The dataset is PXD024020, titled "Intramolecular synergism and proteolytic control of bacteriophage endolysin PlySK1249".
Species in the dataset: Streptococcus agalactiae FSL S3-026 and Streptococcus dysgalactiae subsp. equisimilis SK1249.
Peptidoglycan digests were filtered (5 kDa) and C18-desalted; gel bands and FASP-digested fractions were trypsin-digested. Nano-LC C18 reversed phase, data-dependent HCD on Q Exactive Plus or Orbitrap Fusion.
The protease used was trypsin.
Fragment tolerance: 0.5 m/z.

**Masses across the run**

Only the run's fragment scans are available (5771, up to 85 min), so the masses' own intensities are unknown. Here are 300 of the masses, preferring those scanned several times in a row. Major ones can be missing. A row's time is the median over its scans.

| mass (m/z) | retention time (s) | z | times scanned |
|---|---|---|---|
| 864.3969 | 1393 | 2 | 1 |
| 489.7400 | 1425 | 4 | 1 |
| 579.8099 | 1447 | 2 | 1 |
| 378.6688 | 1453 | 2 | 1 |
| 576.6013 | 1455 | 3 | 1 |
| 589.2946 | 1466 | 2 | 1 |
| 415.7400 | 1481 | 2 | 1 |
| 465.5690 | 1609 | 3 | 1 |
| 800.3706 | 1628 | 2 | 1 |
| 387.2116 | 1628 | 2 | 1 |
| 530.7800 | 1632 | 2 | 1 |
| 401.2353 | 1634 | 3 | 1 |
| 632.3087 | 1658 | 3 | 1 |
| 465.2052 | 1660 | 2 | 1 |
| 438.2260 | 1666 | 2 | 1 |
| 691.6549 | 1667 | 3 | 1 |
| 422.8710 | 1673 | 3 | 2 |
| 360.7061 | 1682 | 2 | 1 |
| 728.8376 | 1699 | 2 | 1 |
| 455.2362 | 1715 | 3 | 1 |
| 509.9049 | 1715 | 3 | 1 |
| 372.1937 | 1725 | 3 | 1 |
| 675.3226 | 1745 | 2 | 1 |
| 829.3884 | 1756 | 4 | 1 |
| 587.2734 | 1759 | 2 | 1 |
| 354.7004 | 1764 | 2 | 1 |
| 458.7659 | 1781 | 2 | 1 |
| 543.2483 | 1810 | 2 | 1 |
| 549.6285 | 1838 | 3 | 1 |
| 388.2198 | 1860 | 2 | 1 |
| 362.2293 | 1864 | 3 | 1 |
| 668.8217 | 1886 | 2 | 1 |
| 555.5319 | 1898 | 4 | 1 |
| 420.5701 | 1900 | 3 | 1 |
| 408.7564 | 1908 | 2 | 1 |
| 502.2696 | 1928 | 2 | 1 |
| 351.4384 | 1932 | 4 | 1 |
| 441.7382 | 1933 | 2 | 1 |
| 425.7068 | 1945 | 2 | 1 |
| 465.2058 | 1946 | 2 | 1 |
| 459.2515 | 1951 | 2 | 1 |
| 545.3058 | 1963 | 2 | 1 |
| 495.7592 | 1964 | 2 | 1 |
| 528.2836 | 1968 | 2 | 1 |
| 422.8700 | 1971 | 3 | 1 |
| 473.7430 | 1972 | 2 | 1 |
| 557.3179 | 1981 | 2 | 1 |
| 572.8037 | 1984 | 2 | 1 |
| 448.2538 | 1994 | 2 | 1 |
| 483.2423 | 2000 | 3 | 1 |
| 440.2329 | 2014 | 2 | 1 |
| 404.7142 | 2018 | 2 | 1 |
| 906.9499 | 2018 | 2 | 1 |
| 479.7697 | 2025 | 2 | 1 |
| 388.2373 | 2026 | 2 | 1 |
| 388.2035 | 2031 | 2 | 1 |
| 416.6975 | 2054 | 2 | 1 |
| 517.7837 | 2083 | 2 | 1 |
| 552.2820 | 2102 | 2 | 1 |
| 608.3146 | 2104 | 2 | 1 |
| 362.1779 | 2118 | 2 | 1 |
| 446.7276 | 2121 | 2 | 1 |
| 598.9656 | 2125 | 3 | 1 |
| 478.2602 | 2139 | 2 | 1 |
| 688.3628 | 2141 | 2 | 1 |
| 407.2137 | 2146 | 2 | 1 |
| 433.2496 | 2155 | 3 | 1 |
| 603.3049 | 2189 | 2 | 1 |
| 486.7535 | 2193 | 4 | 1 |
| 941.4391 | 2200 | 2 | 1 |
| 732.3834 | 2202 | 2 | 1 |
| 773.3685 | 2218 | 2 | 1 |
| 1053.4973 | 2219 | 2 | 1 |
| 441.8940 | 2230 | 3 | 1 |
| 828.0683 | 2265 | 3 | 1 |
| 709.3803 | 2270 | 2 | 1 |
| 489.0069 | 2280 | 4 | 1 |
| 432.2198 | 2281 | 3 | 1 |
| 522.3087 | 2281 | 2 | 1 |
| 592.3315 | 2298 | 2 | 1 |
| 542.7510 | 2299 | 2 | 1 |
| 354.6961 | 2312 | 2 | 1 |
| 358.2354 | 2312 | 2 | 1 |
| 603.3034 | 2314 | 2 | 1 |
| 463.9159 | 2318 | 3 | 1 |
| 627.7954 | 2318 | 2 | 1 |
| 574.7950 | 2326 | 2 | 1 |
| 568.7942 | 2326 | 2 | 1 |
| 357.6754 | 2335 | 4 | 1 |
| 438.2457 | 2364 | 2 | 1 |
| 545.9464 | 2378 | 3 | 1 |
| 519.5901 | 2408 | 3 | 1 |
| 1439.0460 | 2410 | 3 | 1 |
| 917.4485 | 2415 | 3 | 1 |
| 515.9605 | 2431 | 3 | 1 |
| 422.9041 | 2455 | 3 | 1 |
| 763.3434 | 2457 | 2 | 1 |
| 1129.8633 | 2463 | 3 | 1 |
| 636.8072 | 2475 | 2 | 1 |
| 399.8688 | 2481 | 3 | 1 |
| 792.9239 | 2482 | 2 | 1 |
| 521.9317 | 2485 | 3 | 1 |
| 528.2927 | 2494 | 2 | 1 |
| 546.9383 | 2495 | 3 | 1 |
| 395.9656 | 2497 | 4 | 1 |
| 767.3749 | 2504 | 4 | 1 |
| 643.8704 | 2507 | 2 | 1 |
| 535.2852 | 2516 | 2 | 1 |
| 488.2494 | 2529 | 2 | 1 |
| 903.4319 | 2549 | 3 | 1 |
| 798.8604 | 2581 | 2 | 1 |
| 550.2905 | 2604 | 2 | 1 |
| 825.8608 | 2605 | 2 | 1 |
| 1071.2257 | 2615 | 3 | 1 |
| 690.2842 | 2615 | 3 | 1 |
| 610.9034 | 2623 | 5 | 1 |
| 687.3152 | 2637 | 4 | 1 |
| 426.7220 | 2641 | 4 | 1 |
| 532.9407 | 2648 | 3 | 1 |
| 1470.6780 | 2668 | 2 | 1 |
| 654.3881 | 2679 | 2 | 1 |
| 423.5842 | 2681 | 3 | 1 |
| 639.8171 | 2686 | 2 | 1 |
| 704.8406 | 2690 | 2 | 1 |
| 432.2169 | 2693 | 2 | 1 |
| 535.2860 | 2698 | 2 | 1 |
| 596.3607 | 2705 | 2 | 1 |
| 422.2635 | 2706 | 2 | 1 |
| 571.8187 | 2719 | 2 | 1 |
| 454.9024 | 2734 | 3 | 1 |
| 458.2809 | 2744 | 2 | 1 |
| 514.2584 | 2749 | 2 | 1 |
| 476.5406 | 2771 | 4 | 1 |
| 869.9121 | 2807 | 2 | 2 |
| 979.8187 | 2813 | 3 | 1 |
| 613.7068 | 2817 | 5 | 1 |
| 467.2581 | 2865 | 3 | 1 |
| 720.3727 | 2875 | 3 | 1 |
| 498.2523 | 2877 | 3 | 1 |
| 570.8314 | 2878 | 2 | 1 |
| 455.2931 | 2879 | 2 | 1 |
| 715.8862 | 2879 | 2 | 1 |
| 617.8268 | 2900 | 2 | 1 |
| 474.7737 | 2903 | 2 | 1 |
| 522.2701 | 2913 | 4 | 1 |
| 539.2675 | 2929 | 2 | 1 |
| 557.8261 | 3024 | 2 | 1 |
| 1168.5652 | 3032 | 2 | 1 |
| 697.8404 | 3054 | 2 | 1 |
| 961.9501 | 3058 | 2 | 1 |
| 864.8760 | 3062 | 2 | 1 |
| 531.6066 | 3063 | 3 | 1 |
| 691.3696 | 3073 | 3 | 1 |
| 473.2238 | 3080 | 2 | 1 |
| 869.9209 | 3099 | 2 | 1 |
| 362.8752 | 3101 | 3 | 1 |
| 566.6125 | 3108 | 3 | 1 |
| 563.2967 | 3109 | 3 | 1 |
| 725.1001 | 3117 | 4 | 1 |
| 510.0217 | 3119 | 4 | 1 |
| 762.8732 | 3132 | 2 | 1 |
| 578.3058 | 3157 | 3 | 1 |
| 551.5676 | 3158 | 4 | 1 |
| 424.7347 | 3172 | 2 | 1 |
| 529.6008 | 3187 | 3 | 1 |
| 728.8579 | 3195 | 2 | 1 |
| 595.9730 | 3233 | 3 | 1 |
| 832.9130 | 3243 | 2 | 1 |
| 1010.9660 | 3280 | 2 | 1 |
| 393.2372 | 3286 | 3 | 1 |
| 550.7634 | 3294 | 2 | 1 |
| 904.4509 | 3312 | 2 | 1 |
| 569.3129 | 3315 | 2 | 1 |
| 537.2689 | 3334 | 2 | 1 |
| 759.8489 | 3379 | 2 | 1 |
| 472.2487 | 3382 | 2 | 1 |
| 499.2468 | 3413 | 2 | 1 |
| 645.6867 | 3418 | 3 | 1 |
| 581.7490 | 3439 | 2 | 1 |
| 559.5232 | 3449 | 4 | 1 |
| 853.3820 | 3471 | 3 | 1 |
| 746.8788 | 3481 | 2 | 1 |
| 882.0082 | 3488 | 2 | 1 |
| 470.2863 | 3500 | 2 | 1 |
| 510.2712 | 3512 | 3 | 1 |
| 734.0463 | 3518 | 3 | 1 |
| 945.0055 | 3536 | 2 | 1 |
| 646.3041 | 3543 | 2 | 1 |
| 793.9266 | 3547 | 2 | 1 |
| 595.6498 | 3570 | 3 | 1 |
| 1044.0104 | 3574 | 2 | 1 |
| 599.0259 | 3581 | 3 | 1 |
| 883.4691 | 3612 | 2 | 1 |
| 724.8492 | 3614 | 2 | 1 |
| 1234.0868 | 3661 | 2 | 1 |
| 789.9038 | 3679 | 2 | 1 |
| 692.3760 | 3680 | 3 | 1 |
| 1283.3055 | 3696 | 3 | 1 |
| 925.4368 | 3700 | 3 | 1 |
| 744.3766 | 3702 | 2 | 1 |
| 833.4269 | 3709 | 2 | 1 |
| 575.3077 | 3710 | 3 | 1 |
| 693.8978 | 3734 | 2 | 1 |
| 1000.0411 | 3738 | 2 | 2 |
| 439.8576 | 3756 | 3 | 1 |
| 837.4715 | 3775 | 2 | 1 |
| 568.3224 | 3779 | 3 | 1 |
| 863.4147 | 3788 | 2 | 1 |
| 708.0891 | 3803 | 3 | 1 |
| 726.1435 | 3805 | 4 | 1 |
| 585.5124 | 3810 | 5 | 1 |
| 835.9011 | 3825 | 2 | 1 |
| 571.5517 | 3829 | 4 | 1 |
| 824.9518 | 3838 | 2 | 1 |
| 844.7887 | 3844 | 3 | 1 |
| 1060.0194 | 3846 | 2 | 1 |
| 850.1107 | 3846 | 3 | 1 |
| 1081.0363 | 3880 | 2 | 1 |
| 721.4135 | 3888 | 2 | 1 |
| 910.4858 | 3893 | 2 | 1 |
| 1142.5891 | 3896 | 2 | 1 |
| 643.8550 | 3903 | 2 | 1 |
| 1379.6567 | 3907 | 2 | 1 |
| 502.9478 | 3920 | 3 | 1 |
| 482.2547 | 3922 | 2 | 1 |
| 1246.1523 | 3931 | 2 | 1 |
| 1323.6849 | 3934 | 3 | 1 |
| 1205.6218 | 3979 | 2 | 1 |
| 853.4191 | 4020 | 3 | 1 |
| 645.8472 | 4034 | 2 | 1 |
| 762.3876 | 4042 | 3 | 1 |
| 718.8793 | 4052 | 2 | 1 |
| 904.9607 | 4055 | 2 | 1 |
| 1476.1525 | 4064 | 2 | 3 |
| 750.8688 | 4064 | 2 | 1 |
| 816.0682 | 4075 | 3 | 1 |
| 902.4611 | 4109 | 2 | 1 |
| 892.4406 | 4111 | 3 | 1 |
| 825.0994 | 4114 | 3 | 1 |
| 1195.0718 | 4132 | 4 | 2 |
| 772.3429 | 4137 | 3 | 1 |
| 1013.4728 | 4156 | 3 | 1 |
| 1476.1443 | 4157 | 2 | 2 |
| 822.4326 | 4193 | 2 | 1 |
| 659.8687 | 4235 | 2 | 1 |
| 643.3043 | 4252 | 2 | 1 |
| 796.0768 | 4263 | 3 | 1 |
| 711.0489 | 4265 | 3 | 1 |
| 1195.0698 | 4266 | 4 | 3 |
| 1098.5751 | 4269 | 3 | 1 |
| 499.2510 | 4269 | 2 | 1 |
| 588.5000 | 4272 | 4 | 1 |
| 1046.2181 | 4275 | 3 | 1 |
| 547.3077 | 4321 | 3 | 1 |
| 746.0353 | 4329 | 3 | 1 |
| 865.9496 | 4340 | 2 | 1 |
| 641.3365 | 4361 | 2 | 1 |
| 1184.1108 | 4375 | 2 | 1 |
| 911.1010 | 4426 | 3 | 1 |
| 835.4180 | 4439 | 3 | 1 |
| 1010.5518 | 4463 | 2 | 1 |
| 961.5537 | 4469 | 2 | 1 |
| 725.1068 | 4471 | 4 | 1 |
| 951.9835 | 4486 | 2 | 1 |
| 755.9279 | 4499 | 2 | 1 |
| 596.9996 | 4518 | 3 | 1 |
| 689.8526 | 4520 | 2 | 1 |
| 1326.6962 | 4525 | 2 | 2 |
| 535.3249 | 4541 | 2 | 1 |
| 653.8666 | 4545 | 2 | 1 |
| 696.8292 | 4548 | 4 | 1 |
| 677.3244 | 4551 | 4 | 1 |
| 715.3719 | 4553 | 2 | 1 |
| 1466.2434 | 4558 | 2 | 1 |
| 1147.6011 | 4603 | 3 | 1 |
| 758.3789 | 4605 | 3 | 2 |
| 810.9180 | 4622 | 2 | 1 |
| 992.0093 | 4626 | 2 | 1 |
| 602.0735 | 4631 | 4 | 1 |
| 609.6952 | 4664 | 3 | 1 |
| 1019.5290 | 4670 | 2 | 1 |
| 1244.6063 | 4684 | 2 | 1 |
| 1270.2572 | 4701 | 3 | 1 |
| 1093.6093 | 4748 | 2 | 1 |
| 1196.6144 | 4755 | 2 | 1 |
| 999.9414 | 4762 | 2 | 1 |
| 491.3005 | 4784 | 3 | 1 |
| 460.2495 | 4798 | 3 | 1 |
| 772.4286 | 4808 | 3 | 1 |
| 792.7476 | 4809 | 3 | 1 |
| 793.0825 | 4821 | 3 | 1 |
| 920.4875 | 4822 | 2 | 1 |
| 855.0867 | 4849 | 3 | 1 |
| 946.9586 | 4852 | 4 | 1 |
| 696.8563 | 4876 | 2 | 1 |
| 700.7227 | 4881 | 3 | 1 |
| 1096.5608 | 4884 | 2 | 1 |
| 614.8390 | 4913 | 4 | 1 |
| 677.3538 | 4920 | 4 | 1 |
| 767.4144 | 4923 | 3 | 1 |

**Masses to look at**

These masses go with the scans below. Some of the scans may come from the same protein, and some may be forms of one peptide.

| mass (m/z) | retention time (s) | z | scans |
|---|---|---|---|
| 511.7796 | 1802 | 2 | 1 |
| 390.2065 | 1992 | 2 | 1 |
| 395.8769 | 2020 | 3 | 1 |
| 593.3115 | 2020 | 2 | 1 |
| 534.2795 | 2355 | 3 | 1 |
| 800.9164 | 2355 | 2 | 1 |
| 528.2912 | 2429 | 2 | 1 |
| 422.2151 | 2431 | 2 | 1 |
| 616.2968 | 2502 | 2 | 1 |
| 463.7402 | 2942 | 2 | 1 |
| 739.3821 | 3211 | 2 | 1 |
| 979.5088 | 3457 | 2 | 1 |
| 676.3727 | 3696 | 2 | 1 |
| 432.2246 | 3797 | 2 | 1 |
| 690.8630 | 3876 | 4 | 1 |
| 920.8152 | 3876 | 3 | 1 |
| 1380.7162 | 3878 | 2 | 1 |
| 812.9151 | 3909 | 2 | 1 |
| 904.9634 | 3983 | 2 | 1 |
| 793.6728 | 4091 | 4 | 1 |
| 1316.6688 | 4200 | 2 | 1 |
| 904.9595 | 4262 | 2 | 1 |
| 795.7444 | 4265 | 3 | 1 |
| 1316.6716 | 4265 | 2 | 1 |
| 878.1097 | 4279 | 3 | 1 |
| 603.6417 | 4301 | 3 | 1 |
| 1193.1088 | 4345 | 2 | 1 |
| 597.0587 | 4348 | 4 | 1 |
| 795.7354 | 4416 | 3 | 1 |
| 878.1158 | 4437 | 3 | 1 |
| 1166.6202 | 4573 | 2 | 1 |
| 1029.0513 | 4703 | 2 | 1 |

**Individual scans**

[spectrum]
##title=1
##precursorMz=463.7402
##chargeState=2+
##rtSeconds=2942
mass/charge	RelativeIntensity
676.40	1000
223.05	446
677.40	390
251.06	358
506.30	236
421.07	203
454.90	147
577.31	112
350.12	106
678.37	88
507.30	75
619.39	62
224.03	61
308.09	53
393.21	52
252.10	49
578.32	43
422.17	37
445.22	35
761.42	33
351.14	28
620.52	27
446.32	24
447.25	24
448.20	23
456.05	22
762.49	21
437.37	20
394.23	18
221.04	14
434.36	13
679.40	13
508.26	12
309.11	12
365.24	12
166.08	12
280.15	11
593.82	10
Possible identities:
1. SYGIRPSF: near certain, 99%
Matched peaks:
y1: 166.08
a2: 223.05
b2: 251.06
a3: 280.15
b3: 308.09
y3: 350.12
y3 iso1: 351.14
a4: 393.21
b4: 421.07
b4 iso1: 422.17
prec-H2O++: 454.90
y4: 506.30
y4 iso1: 507.30
b5: 577.31
b5 iso1: 578.32
y5: 619.39
y5 iso1: 620.52
y6: 676.40
y6 iso1: 677.40
b7: 761.42
b7 iso1: 762.49

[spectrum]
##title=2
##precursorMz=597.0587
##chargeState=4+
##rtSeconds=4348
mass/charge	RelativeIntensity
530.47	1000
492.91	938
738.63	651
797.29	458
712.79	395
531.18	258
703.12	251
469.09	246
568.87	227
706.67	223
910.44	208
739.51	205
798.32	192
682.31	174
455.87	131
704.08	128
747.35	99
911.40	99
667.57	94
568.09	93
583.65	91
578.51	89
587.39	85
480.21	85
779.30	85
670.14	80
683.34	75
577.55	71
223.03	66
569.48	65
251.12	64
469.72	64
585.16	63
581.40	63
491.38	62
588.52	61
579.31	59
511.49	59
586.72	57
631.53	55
Possible identities:
1. SYGIRPSFIIAQAALDSDFGEK: near certain, 99%
Matched peaks:
a2: 223.03
b2: 251.12
y8++: 455.87
y4: 480.21
y9++: 491.38
b9++: 511.49
b10++: 568.09
b12++: 667.57
y6: 682.31
y6 iso1: 683.34
b13++: 703.12
y20+++: 712.79
b14++: 738.63
y7-H2O: 779.30
y7: 797.29
y7 iso1: 798.32
y8: 910.44
y8 iso1: 911.40

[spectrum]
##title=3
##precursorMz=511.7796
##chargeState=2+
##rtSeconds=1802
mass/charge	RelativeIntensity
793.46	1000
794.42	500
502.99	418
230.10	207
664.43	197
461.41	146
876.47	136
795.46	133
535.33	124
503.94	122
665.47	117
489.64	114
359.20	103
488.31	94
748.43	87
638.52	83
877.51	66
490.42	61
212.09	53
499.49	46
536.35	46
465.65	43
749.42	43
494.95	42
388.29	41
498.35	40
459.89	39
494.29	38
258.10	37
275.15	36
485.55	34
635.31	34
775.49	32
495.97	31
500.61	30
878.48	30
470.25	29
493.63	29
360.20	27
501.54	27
Possible identities:
1. TKEEFIQK: near certain, 99%
Matched peaks:
b2-H2O: 212.09
b2: 230.10
y2-NH3: 258.10
y2: 275.15
b3: 359.20
b3 iso1: 360.20
y3: 388.29
y7++: 461.41
b4-H2O: 470.25
b4: 488.31
prec-H2O++: 502.99
y4: 535.33
y4 iso1: 536.35
b5: 635.31
y5: 664.43
b6: 748.43
b6 iso1: 749.42
y6-H2O: 775.49
y6: 793.46
y6 iso1: 794.42
b7: 876.47
b7 iso1: 877.51

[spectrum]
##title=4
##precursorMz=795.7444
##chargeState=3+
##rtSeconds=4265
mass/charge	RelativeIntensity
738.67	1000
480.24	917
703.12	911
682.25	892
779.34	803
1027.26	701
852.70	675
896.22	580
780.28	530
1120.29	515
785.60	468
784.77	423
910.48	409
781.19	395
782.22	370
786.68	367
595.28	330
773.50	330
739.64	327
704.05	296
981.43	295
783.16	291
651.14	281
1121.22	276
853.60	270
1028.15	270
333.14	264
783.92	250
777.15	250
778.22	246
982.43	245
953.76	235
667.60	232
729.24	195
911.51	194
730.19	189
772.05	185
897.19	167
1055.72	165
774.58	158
Same neutral mass as scan 2, at another charge. The peaks in common include scan 2's b12++, b13++, b14++, y4, y6 and y8.
Possible identities:
1. SYGIRPSFIIAQAALDSDFGEK: very likely, 90%
Matched peaks:
y3: 333.14
y4: 480.24
y5: 595.28
b12++: 667.60
y6: 682.25
b13++: 703.12
b14++: 738.67
b16++: 852.70
b17++: 896.22
y8: 910.48
y8 iso1: 911.51
b18++: 953.76
y9: 981.43
b19++: 1027.26
b20++: 1055.72
b21++: 1120.29

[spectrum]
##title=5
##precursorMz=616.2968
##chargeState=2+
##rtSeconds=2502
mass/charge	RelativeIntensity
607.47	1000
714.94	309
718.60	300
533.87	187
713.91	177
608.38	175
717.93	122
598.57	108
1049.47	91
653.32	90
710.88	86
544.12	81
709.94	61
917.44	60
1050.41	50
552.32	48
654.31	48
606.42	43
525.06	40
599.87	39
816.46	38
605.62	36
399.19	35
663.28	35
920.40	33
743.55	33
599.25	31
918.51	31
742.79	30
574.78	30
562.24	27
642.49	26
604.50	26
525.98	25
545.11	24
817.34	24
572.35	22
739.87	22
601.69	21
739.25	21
Possible identities:
1. QSVTYTKEEF: near certain, 99%
Matched peaks:
b4-NH3: 399.19
b9++: 533.87
y4: 552.32
b5-NH3: 562.24
prec-H2O++: 607.47
y5: 653.32
y5 iso1: 654.31
b6-NH3: 663.28
y6: 816.46
y6 iso1: 817.34
y7: 917.44
y7 iso1: 918.51
b8-NH3: 920.40
b9-NH3: 1049.47
b9-NH3 iso1: 1050.41

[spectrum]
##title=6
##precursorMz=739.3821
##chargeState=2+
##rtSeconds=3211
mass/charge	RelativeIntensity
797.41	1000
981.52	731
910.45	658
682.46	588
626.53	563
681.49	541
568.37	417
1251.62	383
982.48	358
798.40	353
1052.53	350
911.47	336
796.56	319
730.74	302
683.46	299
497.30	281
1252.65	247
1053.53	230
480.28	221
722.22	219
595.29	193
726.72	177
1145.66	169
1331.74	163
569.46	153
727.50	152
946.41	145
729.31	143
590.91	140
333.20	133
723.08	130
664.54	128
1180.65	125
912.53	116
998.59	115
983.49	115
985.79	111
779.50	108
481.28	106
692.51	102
Relative to scan 2, this peptide measures about 907.46 Da lighter. The peaks in common include that scan's y6, y7 and y8.
Possible identities:
1. IIAQAALDSDFGEK: near certain, 99%
Matched peaks:
y3: 333.20
y4 or b5-NH3: 480.28
b5: 497.30
b6: 568.37
b6 iso1: 569.46
y11++: 590.91
y5: 595.29
y12++: 626.53
b7-NH3: 664.54
b7: 681.49
y6: 682.46
y6 iso1: 683.46
prec-H2O++: 730.74
b8-NH3: 779.50
b8: 796.56
y7: 797.41
y7 iso1: 798.40
y8: 910.45
y8 iso1: 911.47
y9: 981.52
y9 iso1: 982.48
b10: 998.59
y10: 1052.53
y10 iso1: 1053.53
b11: 1145.66
y11: 1180.65
y12: 1251.62
y12 iso1: 1252.65
b13: 1331.74

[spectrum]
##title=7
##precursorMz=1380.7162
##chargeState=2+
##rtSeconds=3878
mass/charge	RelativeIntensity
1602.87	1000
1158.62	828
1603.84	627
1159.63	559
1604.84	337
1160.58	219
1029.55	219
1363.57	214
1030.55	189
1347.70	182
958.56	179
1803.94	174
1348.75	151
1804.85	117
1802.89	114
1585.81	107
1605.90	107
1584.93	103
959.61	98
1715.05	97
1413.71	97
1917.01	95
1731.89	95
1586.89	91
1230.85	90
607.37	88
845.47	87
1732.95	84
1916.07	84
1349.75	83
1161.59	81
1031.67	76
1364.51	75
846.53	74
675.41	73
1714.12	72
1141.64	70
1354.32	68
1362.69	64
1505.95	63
Possible identities:
1. YHNLFGLLAEPGTPSITLNDSSTGKK: very likely, 90%
Matched peaks:
y6: 607.37
b5: 675.41
b7: 845.47
b8: 958.56
b8 iso1: 959.61
b9: 1029.55
b10-NH3: 1141.64
b10: 1158.62
b10 iso1: 1159.63
y24++: 1230.85
y13: 1347.70
y13 iso1: 1348.75
b13: 1413.71
y15: 1505.95
y16-H2O: 1584.93
y16: 1602.87
y16 iso1: 1603.84
y17: 1731.89
y17 iso1: 1732.95
y18: 1802.89
y19: 1916.07
y19 iso1: 1917.01

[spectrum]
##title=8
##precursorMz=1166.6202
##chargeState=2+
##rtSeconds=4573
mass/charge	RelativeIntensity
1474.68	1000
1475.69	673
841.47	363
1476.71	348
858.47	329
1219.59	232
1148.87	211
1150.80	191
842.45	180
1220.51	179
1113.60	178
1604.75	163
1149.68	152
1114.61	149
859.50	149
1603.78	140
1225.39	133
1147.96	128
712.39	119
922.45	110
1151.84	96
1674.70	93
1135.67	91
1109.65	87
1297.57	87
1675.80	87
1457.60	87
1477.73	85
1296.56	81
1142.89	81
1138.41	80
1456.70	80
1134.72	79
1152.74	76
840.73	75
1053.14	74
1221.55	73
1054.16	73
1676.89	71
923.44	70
Possible identities:
1. NLFGLLAEPGTPSITLNDSSTGK: very likely, 90%
Matched peaks:
b7-NH3: 712.39
b8-NH3: 841.47
b8-NH3 iso1: 842.45
b8: 858.47
b8 iso1: 859.50
y9: 922.45
y9 iso1: 923.44
y21++: 1053.14
y22++: 1109.65
b11: 1113.60
b11 iso1: 1114.61
y12: 1219.59
y12 iso1: 1220.51
b13: 1297.57
y15-H2O: 1456.70
y15: 1474.68
y15 iso1: 1475.69
y16: 1603.78
y16 iso1: 1604.75
y17: 1674.70
y17 iso1: 1675.80

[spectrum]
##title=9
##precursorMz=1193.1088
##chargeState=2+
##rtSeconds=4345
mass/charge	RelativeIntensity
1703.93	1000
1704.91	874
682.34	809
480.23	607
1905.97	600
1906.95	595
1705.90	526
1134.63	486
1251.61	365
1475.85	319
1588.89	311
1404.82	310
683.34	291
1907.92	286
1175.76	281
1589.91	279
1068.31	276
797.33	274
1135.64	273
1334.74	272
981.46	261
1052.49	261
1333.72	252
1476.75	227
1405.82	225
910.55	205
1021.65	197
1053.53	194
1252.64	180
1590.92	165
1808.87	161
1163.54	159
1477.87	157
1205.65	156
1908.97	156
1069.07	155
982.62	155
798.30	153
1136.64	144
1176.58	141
Same neutral mass as scan 2, at another charge and at about the same time. Shared peaks include scan 2's y4, y6, y7 and y8.
Possible identities:
1. SYGIRPSFIIAQAALDSDFGEK: near certain, 99%
Matched peaks:
y4: 480.23
y6: 682.34
y6 iso1: 683.34
y7: 797.33
y7 iso1: 798.30
y8: 910.55
y9: 981.46
y9 iso1: 982.62
b9: 1021.65
y10: 1052.49
y10 iso1: 1053.53
y20++: 1068.31
b10: 1134.63
b10 iso1: 1135.64
y11-NH3: 1163.54
b11: 1205.65
y12: 1251.61
y12 iso1: 1252.64
b12: 1333.72
b13: 1404.82
b13 iso1: 1405.82
b14: 1475.85
b14 iso1: 1476.75
b15: 1588.89
b15 iso1: 1589.91
b16: 1703.93
b16 iso1: 1704.91
y17: 1808.87
b18: 1905.97
b18 iso1: 1906.95

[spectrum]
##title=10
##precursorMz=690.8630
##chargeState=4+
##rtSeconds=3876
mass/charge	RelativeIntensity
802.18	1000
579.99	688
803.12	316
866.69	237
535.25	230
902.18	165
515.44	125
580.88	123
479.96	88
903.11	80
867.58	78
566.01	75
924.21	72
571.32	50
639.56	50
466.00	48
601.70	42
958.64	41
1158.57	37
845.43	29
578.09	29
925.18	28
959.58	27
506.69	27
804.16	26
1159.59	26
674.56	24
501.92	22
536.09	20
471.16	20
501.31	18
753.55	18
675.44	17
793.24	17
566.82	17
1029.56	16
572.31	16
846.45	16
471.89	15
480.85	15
The same neutral mass as scan 7, in a different charge state and at about the same time. Shared peaks include scan 7's b7, b9 and b10.
Possible identities:
1. YHNLFGLLAEPGTPSITLNDSSTGKK: very likely, 90%
Matched peaks:
b8++: 479.96
b9++: 515.44
y16+++: 535.25
y17+++: 578.09
b10++: 579.99
y19+++: 639.56
y13++: 674.56
y16++: 802.18
b7: 845.43
b7 iso1: 846.45
y17++ or y25+++: 866.69
y18++: 902.18
b9: 1029.56
b10: 1158.57
b10 iso1: 1159.59

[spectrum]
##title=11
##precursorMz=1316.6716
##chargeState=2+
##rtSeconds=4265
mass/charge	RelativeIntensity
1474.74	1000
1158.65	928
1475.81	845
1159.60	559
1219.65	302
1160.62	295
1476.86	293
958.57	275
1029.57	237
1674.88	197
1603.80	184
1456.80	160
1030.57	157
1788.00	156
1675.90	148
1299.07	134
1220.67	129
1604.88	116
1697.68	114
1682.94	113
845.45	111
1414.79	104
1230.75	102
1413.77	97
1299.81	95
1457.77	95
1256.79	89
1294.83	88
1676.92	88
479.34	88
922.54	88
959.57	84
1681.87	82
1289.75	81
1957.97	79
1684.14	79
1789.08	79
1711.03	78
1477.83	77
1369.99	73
Relative to scan 7, this peptide measures about 128.09 Da lighter. Shared peaks include that scan's b7, b8, b9, b10 and b13. Shifted by that mass: that scan's y6 to 479.34 (y5 here), y13 to 1219.65 (y12 here), y16 to 1474.74 (y15 here), y17 to 1603.80 (y16 here), y18 to 1674.88 (y17 here).
Possible identities:
1. YHNLFGLLAEPGTPSITLNDSSTGK: very likely, 90%
Matched peaks:
y5: 479.34
b7: 845.45
y9: 922.54
b8: 958.57
b8 iso1: 959.57
b9: 1029.57
b9 iso1: 1030.57
b10: 1158.65
b10 iso1: 1159.60
y12: 1219.65
y12 iso1: 1220.67
b12-H2O: 1294.83
b13: 1413.77
b13 iso1: 1414.79
y15-H2O: 1456.80
y15: 1474.74
y15 iso1: 1475.81
y16: 1603.80
y16 iso1: 1604.88
y17: 1674.88
y17 iso1: 1675.90
a16: 1682.94
b16: 1711.03
y18: 1788.00
y18 iso1: 1789.08
y20: 1957.97

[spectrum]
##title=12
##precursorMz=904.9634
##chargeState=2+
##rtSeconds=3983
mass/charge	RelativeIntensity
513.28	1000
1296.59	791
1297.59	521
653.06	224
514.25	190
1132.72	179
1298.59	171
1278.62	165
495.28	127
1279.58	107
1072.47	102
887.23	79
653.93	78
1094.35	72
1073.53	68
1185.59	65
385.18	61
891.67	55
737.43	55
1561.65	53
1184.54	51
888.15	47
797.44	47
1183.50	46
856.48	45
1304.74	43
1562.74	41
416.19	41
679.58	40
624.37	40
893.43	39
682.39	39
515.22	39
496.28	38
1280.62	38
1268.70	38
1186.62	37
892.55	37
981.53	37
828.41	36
Relative to scan 6, this peptide measures about 331.16 Da heavier. Recurring here: scan 6's y6, y7 and y9. Moved by the same mass: that scan's b5 to 828.41 (b8 here).
Possible identities:
1. PSFIIAQAALDSDFGEK: toss-up, 55%
2. something else: toss-up, 45%
Matched peaks:
y6: 682.39
y7: 797.44
b8: 828.41
y16++: 856.48
y8-NH3: 893.43
y9: 981.53

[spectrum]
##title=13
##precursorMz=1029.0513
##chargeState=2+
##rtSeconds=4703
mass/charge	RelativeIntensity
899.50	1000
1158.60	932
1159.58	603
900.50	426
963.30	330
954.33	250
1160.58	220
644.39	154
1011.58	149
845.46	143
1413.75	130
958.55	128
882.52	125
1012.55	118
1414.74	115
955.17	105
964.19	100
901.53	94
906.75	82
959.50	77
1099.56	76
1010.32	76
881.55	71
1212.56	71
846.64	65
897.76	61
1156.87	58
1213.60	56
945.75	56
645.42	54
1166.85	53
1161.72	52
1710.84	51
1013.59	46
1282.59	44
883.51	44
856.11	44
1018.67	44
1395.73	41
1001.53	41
Against scan 11, this peptide measures about 575.24 Da lighter. The peaks in common include that scan's b7, b8, b10, b13 and b16. Moved by the same mass: that scan's y12 to 644.39 (y6 here), y15 to 899.50 (y9 here), y17 to 1099.56 (y11 here), y18 to 1212.56 (y12 here).
Possible identities:
1. YHNLFGLLAEPGTPSITLN: very likely, 90%
Matched peaks:
y6: 644.39
y6 iso1: 645.42
b7: 845.46
b7 iso1: 846.64
b16++: 856.11
y9-H2O: 881.55
y9-NH3: 882.52
y9-NH3 iso1: 883.51
y9: 899.50
y9 iso1: 900.50
b17++: 906.75
b8: 958.55
b8 iso1: 959.50
b18++: 963.30
a9: 1001.53
b9-H2O: 1011.58
y11: 1099.56
b10: 1158.60
b10 iso1: 1159.58
y12: 1212.56
y12 iso1: 1213.60
b13-H2O: 1395.73
b13: 1413.75
b13 iso1: 1414.74
b16: 1710.84

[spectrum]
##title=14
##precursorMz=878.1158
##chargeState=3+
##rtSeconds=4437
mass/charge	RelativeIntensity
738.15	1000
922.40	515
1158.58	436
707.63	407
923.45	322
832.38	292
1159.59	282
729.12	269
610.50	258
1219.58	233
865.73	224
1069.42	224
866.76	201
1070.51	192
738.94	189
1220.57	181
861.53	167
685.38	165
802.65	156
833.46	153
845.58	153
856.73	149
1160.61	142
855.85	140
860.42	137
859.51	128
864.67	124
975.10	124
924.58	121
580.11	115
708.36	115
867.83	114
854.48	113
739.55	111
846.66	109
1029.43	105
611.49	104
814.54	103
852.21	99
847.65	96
Same neutral mass as scan 11, in a different charge state, but 3 min later. Shared peaks include that scan's b7, b9, b10, y9 and y12.
Possible identities:
1. YHNLFGLLAEPGTPSITLNDSSTGK: very likely, 90%
Matched peaks:
b10++: 580.11
y12++: 610.50
b13++: 707.63
y7: 708.36
y15++: 738.15
y16++: 802.65
b7: 845.58
b16++: 855.85
y9: 922.40
y9 iso1: 923.45
b9: 1029.43
b10: 1158.58
b10 iso1: 1159.59
y12: 1219.58
y12 iso1: 1220.57

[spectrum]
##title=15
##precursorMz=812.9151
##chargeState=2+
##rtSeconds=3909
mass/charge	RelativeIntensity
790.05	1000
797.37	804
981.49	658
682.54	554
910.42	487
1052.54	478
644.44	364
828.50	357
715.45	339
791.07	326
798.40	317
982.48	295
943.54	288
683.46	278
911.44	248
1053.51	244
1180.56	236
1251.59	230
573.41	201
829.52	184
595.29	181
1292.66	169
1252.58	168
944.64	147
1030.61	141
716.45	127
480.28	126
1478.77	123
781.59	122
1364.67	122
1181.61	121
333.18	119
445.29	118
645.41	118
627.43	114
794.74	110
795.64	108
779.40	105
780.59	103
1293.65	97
Relative to scan 6, this peptide measures about 147.07 Da heavier. Shared peaks include that scan's y3, y5, y7, y8, y9, y10, y11 and y12. Moved by the same mass: scan 6's b5 to 644.44 (b6 here), b6 to 715.45 (b7 here), b7 to 828.50 (b8 here), b8 to 943.54 (b9 here), b11 to 1292.66 (b12 here).
Possible identities:
1. FIIAQAALDSDFGEK: near certain, 99%
Matched peaks:
y3: 333.18
b4: 445.29
y4: 480.28
b5: 573.41
y5: 595.29
b6-NH3: 627.43
b6: 644.44
b6 iso1: 645.41
b7: 715.45
b7 iso1: 716.45
y7-H2O: 779.40
y7: 797.37
y7 iso1: 798.40
b8: 828.50
b8 iso1: 829.52
y8: 910.42
y8 iso1: 911.44
b9: 943.54
b9 iso1: 944.64
y9: 981.49
y9 iso1: 982.48
b10: 1030.61
y10: 1052.54
y10 iso1: 1053.51
y11: 1180.56
y11 iso1: 1181.61
y12: 1251.59
y12 iso1: 1252.58
b12: 1292.66
b12 iso1: 1293.65
y13: 1364.67
b14: 1478.77

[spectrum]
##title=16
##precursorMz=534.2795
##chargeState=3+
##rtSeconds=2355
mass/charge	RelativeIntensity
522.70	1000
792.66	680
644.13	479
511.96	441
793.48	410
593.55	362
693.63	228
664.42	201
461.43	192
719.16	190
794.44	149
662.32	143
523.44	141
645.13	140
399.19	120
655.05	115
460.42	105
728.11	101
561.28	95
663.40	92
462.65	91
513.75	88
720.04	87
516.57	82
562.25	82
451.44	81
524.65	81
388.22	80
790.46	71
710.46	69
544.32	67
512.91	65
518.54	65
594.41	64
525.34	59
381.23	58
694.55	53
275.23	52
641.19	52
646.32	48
Relative to scan 3, the neutral mass is about 578.27 Da heavier. Recurring here: that scan's y2, y5 and y7++.
Possible identities:
1. QSVTYTKEEFIQK: near certain, 99%
Matched peaks:
y2: 275.23
b4-NH3: 399.19
b8-H2O++: 460.42
y7++: 461.43
y8++: 511.96
b5-H2O: 561.28
y9++: 593.55
y10++: 644.13
b11-H2O++: 655.05
b6-H2O: 662.32
y5: 664.42
y11++: 693.63
b12++ or y12-H2O++: 728.11
b7-H2O: 790.46

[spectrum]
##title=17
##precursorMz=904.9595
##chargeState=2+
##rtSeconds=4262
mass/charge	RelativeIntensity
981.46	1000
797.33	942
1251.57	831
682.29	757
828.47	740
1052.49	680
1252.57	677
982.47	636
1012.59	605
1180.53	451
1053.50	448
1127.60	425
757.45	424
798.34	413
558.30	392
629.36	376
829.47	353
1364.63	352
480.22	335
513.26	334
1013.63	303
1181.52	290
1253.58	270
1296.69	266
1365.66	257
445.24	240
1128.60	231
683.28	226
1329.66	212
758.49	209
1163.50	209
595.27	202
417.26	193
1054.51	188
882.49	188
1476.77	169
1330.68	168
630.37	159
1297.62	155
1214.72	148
Relative to scan 15, this peptide measures about 184.09 Da heavier. Shared peaks include that scan's y4, y5, y7, y9, y10, y11, y12 and y13. Shifted by that mass: that scan's b4 to 629.36 (b6 here), b5 to 757.45 (b7 here), b6 to 828.47 (b8 here), b8 to 1012.59 (b10 here), b9 to 1127.60 (b11 here).
Possible identities:
1. PSFIIAQAALDSDFGEK: near certain, 99%
Matched peaks:
a4: 417.26
b4: 445.24
y4: 480.22
b5: 558.30
y5: 595.27
b6: 629.36
b6 iso1: 630.37
y6: 682.29
y6 iso1: 683.28
b7: 757.45
b7 iso1: 758.49
y7: 797.33
y7 iso1: 798.34
b8: 828.47
b8 iso1: 829.47
b9-NH3: 882.49
y9: 981.46
y9 iso1: 982.47
b10: 1012.59
b10 iso1: 1013.63
y10: 1052.49
y10 iso1: 1053.50
b11: 1127.60
b11 iso1: 1128.60
y11-NH3: 1163.50
y11: 1180.53
y11 iso1: 1181.52
b12: 1214.72
y12: 1251.57
y12 iso1: 1252.57
b13: 1329.66
b13 iso1: 1330.68
y13: 1364.63
y13 iso1: 1365.66
b14: 1476.77

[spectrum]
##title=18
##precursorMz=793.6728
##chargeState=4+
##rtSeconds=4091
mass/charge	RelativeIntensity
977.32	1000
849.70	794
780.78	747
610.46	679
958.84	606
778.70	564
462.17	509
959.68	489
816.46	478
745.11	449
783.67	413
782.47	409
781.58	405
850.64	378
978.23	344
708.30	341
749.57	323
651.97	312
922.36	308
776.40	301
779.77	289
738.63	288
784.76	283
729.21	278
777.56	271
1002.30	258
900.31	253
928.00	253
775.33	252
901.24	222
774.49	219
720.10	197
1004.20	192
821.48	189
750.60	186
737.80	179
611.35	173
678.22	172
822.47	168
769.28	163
Relative to scan 14, this peptide measures about 539.34 Da heavier. Recurring here: that scan's y7, y9, y12++ and y15++. Moved by the same mass, divided by the ion's charge: that scan's b10++ to 849.70 (b15++ here), b13++ to 977.32 (b18++ here).
Possible identities:
1. ILANKYHNLFGLLAEPGTPSITLNDSSTGK: very likely, 90%
Matched peaks:
y12++: 610.46
b18+++: 651.97
y7: 708.30
y15++: 737.80
b13++: 749.57
y8: 821.48
b15++: 849.70
y9: 922.36
b18++: 977.32

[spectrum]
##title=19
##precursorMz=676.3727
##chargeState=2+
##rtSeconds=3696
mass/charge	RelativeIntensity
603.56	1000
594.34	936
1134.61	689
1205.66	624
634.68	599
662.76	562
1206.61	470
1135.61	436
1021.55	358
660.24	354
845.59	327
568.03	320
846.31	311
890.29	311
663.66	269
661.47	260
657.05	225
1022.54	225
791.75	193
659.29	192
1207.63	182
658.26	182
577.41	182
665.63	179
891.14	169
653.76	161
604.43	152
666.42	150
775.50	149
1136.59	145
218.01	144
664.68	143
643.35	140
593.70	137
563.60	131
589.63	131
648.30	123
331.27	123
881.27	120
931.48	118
Compared with scan 1, this peptide measures about 425.26 Da heavier. Shared peaks include scan 1's b5. Shifted by that mass: that scan's y3 to 775.50 (y7 here), y4 to 931.48 (y8 here).
Possible identities:
1. SYGIRPSFIIAQ: likely, 80%
2. something else: long shot, 20%
Matched peaks:
y2: 218.01
y3: 331.27
b10++: 568.03
b5: 577.41
b11++: 603.56
y7: 775.50
y8: 931.48
b9: 1021.55
b9 iso1: 1022.54
b10: 1134.61
b10 iso1: 1135.61
b11: 1205.66
b11 iso1: 1206.61

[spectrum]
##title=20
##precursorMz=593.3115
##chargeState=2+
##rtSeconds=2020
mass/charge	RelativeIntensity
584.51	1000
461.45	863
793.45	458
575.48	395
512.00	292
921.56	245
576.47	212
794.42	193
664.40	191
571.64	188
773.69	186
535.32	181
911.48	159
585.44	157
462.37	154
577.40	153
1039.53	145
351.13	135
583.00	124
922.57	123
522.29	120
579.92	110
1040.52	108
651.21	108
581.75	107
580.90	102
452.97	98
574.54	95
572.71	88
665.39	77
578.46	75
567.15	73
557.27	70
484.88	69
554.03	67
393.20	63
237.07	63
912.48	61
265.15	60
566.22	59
Relative to scan 3, this peptide measures about 163.06 Da heavier. Shared peaks include scan 3's y4, y5, y6 and y7++. Shifted by that mass: scan 3's b2 to 393.20 (b3 here), b3 to 522.29 (b4 here), b4 to 651.21 (b5 here), b6 to 911.48 (b7 here), b7 to 1039.53 (b8 here).
Possible identities:
1. YTKEEFIQK: near certain, 99%
Matched peaks:
a2: 237.07
b2: 265.15
b3: 393.20
y7++: 461.45
y8++: 512.00
b4: 522.29
y4: 535.32
prec-H2O++: 584.51
b5: 651.21
y5: 664.40
y5 iso1: 665.39
y6: 793.45
y6 iso1: 794.42
b7: 911.48
b7 iso1: 912.48
y7: 921.56
y7 iso1: 922.57
b8: 1039.53
b8 iso1: 1040.52

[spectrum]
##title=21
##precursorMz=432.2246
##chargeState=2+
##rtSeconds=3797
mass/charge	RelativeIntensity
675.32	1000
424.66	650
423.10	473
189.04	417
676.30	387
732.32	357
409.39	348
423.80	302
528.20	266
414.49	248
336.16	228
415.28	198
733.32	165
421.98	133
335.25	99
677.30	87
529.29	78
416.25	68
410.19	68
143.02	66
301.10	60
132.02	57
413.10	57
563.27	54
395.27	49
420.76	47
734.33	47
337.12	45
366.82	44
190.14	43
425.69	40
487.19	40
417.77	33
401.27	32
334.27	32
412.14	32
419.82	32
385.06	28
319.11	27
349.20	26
Possible identities:
1. YHNLFGL: near certain, 98%
Matched peaks:
y1: 132.02
y2: 189.04
b2: 301.10
y3-NH3: 319.11
y3: 336.16
prec-H2O++: 423.10
b4: 528.20
b4 iso1: 529.29
y5: 563.27
b5: 675.32
b5 iso1: 676.30
b6: 732.32
b6 iso1: 733.32

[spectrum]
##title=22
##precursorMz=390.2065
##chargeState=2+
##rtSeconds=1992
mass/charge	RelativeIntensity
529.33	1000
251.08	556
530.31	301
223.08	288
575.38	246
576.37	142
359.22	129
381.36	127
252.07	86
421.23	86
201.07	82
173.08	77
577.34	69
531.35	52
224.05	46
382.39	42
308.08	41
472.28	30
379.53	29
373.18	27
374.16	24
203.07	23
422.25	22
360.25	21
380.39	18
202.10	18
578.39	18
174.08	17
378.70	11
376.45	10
Compared with scan 1, this peptide measures about 147.07 Da lighter. Recurring here: scan 1's b2, b3, b4 and b5. Moved by the same mass: scan 1's y3 to 203.07 (y2 here), y4 to 359.22 (y3 here), y5 to 472.28 (y4 here), y6 to 529.33 (y5 here).
Possible identities:
1. SYGIRPS: very likely, 95%
Matched peaks:
y2: 203.07
a2: 223.08
b2: 251.08
b3: 308.08
y3: 359.22
y3 iso1: 360.25
prec-H2O++: 381.36
b4: 421.23
b4 iso1: 422.25
y4: 472.28
y5: 529.33
y5 iso1: 530.31
b5: 577.34
b5 iso1: 578.39

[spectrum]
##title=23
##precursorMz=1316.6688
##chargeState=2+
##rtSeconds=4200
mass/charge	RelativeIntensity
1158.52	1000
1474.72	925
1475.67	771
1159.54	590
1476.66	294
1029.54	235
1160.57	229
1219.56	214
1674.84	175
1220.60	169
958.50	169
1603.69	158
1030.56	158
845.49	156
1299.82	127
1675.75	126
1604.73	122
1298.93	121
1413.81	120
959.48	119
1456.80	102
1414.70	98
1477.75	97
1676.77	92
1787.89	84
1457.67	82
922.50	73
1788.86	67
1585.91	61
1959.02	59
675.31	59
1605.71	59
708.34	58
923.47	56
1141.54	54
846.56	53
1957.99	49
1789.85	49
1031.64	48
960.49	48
Same neutral mass as scan 14, in a different charge state, but 4 min earlier. The peaks in common include that scan's b7, b9, b10, y7, y9 and y12.
Possible identities:
1. YHNLFGLLAEPGTPSITLNDSSTGK: very likely, 90%
Matched peaks:
b5: 675.31
y7: 708.34
b7: 845.49
b7 iso1: 846.56
y9: 922.50
b8: 958.50
b8 iso1: 959.48
b9: 1029.54
b9 iso1: 1030.56
b10-NH3: 1141.54
b10: 1158.52
b10 iso1: 1159.54
y12: 1219.56
y12 iso1: 1220.60
b13: 1413.81
b13 iso1: 1414.70
y15-H2O: 1456.80
y15: 1474.72
y15 iso1: 1475.67
y16-H2O: 1585.91
y16: 1603.69
y16 iso1: 1604.73
y17: 1674.84
y17 iso1: 1675.75
y18: 1787.89
y18 iso1: 1788.86
y20: 1957.99
y20 iso1: 1959.02

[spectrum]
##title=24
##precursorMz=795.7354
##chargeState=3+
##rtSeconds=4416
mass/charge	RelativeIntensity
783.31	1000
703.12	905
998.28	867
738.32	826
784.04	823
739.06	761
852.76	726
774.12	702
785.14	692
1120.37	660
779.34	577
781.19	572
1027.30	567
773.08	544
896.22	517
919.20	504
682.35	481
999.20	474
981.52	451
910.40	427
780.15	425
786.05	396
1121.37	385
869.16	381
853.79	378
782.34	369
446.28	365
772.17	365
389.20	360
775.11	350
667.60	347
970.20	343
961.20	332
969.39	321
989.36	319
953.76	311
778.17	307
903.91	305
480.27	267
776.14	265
The same neutral mass as scan 9, in a different charge state. Shared peaks include that scan's y4, y6, y8 and y9.
Possible identities:
1. SYGIRPSFIIAQAALDSDFGEK: very likely, 90%
Matched peaks:
y4: 480.27
b12++: 667.60
y6: 682.35
b13++: 703.12
b14++: 738.32
b16++: 852.76
b17++: 896.22
y8: 910.40
b18++: 953.76
y9: 981.52
b19++: 1027.30
b21++: 1120.37

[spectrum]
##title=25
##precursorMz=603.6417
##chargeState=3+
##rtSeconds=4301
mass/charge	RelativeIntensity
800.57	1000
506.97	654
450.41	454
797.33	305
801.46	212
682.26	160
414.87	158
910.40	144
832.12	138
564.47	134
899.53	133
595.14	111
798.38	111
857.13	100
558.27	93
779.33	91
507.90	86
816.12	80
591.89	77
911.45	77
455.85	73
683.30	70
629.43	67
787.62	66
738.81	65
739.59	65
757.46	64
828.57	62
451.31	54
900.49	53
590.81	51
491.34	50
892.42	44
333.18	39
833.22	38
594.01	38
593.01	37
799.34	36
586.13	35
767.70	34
Same neutral mass as scan 17, in a different charge state. Recurring here: that scan's b5, b6, b7, b8, y5, y6 and y7.
Possible identities:
1. PSFIIAQAALDSDFGEK: near certain, 99%
Matched peaks:
y3: 333.18
b8++: 414.87
b9++: 450.41
y8++: 455.85
y9++: 491.34
b10++: 506.97
b5: 558.27
b11++: 564.47
y11++: 590.81
y5: 595.14
b6: 629.43
y6: 682.26
y6 iso1: 683.30
b7: 757.46
y7-H2O: 779.33
y7: 797.33
y7 iso1: 798.38
b8: 828.57
b16++: 832.12
y8-H2O: 892.42
b9: 899.53
b9 iso1: 900.49
y8: 910.40
y8 iso1: 911.45

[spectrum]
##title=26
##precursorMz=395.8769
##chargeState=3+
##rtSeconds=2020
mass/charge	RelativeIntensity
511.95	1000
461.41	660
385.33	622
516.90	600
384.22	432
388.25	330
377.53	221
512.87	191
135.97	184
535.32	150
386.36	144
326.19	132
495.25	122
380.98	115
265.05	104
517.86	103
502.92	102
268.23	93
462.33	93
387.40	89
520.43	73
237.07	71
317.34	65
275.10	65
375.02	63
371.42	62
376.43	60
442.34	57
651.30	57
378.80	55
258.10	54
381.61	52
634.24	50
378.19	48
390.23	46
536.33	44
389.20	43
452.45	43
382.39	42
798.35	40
The same neutral mass as scan 20, in a different charge state and at about the same time. Shared peaks include that scan's b2, b5, y4, y7++ and y8++.
Possible identities:
1. YTKEEFIQK: near certain, 99%
Matched peaks:
Imm-Y: 135.97
a2: 237.07
y2-NH3: 258.10
b2: 265.05
y4++: 268.23
y2: 275.10
b5++: 326.19
y3: 388.25
y3 iso1: 389.20
y7++: 461.41
y8-H2O++: 502.92
y8++: 511.95
b8++: 520.43
y4: 535.32
y4 iso1: 536.33
b5-NH3: 634.24
b5: 651.30
b6: 798.35

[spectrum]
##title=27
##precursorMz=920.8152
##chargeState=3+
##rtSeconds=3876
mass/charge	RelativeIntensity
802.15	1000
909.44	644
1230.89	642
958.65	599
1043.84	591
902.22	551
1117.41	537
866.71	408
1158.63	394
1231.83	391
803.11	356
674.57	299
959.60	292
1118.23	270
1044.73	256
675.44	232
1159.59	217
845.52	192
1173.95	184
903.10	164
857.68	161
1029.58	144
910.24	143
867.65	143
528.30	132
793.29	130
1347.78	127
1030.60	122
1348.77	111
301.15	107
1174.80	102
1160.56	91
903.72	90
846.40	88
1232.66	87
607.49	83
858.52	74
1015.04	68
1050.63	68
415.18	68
The same neutral mass as scan 10, in a different charge state and at about the same time. Recurring here: that scan's b7, b9, b10, y13++, y16++ and y18++.
Possible identities:
1. YHNLFGLLAEPGTPSITLNDSSTGKK: very likely, 90%
Matched peaks:
b2: 301.15
b3: 415.18
b4: 528.30
y6: 607.49
y13++: 674.57
y16++: 802.15
b7: 845.52
b7 iso1: 846.40
y17-H2O++: 857.68
y17++: 866.71
y18++: 902.22
y19++ or b8: 958.65
y20++: 1015.04
b9: 1029.58
y21++: 1043.84
y10: 1050.63
y22++: 1117.41
b10: 1158.63
b10 iso1: 1159.59
y23++: 1173.95
y24++: 1230.89
y13: 1347.78
y13 iso1: 1348.77

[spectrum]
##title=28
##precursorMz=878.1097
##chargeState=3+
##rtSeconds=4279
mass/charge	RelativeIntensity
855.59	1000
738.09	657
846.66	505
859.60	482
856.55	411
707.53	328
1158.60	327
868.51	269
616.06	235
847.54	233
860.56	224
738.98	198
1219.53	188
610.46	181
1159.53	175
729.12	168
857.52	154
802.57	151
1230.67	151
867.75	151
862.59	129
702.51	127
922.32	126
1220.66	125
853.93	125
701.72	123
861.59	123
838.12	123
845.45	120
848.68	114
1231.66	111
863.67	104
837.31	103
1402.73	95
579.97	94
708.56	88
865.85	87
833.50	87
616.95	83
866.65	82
Same neutral mass as scan 23, at another charge. Recurring here: that scan's b7, b10, y9 and y12.
Possible identities:
1. YHNLFGLLAEPGTPSITLNDSSTGK: very likely, 90%
Matched peaks:
b10++: 579.97
y12++: 610.46
b13++: 707.53
y15++: 738.09
y16++: 802.57
y17++: 838.12
b7: 845.45
b16++: 855.59
y9: 922.32
b10: 1158.60
b10 iso1: 1159.53
y12: 1219.53
y12 iso1: 1220.66

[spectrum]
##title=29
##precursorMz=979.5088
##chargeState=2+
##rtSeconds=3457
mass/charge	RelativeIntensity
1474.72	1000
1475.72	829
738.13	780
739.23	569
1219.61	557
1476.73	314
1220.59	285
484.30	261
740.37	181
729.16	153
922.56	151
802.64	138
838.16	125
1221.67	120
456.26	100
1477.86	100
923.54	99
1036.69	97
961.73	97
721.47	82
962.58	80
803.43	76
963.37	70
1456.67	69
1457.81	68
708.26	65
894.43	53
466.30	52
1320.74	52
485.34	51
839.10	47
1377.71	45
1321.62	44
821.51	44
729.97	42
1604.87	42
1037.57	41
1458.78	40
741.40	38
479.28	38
Compared with scan 8, this peptide measures about 374.22 Da lighter. The peaks in common include scan 8's y9, y12 and y15. Moved by the same mass: scan 8's b8 to 484.30 (b5 here), b13 to 923.54 (b10 here).
Possible identities:
1. GLLAEPGTPSITLNDSSTGK: near certain, 99%
Matched peaks:
a5: 456.26
b5-H2O: 466.30
y5: 479.28
b5: 484.30
b5 iso1: 485.34
y7: 708.26
b8-H2O: 721.47
y15-H2O++: 729.16
y15++: 738.13
y16++: 802.64
y8: 821.51
y17++: 838.16
y18++: 894.43
y9: 922.56
b10: 923.54
b11: 1036.69
b11 iso1: 1037.57
y12: 1219.61
y12 iso1: 1220.59
y13: 1320.74
y13 iso1: 1321.62
y14: 1377.71
y15-H2O: 1456.67
y15: 1474.72
y15 iso1: 1475.72

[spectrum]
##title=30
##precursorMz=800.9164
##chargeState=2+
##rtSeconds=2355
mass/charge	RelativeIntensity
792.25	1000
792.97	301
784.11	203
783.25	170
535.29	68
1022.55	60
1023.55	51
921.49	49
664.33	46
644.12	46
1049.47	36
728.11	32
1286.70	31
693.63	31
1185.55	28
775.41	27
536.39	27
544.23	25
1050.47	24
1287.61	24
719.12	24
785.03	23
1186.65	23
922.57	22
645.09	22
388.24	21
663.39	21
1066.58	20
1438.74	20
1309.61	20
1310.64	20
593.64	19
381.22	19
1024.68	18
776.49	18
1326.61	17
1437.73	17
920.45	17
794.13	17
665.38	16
Relative to scan 5, this peptide measures about 369.24 Da heavier. Shifted by that mass: that scan's y4 to 921.49 (y7 here), y5 to 1022.55 (y8 here), y7 to 1286.70 (y10 here).
Possible identities:
1. QSVTYTKEEFIQK: near certain, 99%
Matched peaks:
y4: 535.29
y4 iso1: 536.39
b6-NH3: 663.39
y5: 664.33
y5 iso1: 665.38
y6-H2O: 775.41
prec-H2O++: 792.25
b8-NH3: 920.45
y7: 921.49
y7 iso1: 922.57
y8: 1022.55
b9-NH3: 1049.47
b9-NH3 iso1: 1050.47
b9: 1066.58
y10: 1286.70
y10 iso1: 1287.61
b11-NH3: 1309.61
b11-NH3 iso1: 1310.64
b11: 1326.61

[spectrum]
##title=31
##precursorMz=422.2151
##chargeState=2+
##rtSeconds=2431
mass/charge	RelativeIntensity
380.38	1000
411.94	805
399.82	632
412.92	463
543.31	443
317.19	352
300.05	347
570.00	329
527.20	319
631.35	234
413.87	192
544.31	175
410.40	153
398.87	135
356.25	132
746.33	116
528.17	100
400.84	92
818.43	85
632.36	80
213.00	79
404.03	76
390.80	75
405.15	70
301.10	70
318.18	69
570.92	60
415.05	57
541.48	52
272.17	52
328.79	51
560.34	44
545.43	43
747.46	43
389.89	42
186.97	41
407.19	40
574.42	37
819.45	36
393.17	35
Possible identities:
1. PDAQDLGK: near certain, 98%
Matched peaks:
b2: 213.00
y3: 317.19
b5: 527.20
b5 iso1: 528.17
y5: 560.34
y6: 631.35
y6 iso1: 632.36
y7: 746.33
y7 iso1: 747.46

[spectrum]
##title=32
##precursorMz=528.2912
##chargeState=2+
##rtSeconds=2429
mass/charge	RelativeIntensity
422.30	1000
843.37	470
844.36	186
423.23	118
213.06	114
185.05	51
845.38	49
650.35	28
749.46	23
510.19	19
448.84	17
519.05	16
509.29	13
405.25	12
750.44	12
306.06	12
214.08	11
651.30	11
Possible identities:
1. IVPDAQDLGK: long shot, 35%
2. something else: likely, 65%
Matched peaks:
a2: 185.05
b2: 213.06
y8++: 422.30
y8: 843.37
y8 iso1: 844.36

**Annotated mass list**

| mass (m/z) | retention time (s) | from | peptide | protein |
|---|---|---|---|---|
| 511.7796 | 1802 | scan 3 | TKEEFIQK | lytG |
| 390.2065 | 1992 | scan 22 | SYGIRPS | lytG |
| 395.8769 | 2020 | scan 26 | YTKEEFIQK | lytG |
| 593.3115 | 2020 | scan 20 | YTKEEFIQK | lytG |
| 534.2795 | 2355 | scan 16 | QSVTYTKEEFIQK | lytG |
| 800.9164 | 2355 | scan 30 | QSVTYTKEEFIQK | lytG |
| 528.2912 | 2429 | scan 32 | IVPDAQDLGK (only a guess) | lytG, if the peptide is right |
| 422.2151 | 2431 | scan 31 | PDAQDLGK | lytG |
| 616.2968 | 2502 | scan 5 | QSVTYTKEEF | lytG |
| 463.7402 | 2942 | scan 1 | SYGIRPSF | lytG |
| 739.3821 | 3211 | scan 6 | IIAQAALDSDFGEK | lytG |
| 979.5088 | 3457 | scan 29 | GLLAEPGTPSITLNDSSTGK | lytG |
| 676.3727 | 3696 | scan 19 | SYGIRPSFIIAQ (uncertain) | lytG, if the peptide is right |
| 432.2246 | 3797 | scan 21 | YHNLFGL | lytG |
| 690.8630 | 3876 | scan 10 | YHNLFGLLAEPGTPSITLNDSSTGKK | lytG |
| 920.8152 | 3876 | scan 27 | YHNLFGLLAEPGTPSITLNDSSTGKK | lytG |
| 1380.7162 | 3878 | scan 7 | YHNLFGLLAEPGTPSITLNDSSTGKK | lytG |
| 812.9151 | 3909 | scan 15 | FIIAQAALDSDFGEK | lytG |
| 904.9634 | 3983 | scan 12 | PSFIIAQAALDSDFGEK (uncertain) | lytG, if the peptide is right |
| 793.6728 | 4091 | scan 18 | ILANKYHNLFGLLAEPGTPSITLNDSSTGK | lytG |
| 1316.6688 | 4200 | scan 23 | YHNLFGLLAEPGTPSITLNDSSTGK | lytG |
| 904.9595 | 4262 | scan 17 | PSFIIAQAALDSDFGEK | lytG |
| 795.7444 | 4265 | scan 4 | SYGIRPSFIIAQAALDSDFGEK | lytG |
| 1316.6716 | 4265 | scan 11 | YHNLFGLLAEPGTPSITLNDSSTGK | lytG |
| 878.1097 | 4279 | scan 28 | YHNLFGLLAEPGTPSITLNDSSTGK | lytG |
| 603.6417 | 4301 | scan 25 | PSFIIAQAALDSDFGEK | lytG |
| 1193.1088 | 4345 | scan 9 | SYGIRPSFIIAQAALDSDFGEK | lytG |
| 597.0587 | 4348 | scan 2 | SYGIRPSFIIAQAALDSDFGEK | lytG |
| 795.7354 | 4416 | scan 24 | SYGIRPSFIIAQAALDSDFGEK | lytG |
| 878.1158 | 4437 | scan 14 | YHNLFGLLAEPGTPSITLNDSSTGK | lytG |
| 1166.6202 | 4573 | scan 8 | NLFGLLAEPGTPSITLNDSSTGK | lytG |
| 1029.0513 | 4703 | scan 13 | YHNLFGLLAEPGTPSITLN | lytG |

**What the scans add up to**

- Scans 1, 2, 3, 4, 5, 6, 7, 8, 9, 10, 11, 13, 14, 15, 16, 17, 18, 20, 21, 22, 23, 24, 25, 26, 27, 28, 29, 30 and 31: 18 peptides of Glucosaminidase domain-containing protein (lytG, R4Z8D7). These scans cover residues 38-50 and 53-113 of its 191 residues. Scans 12, 19 and 32 may belong here too.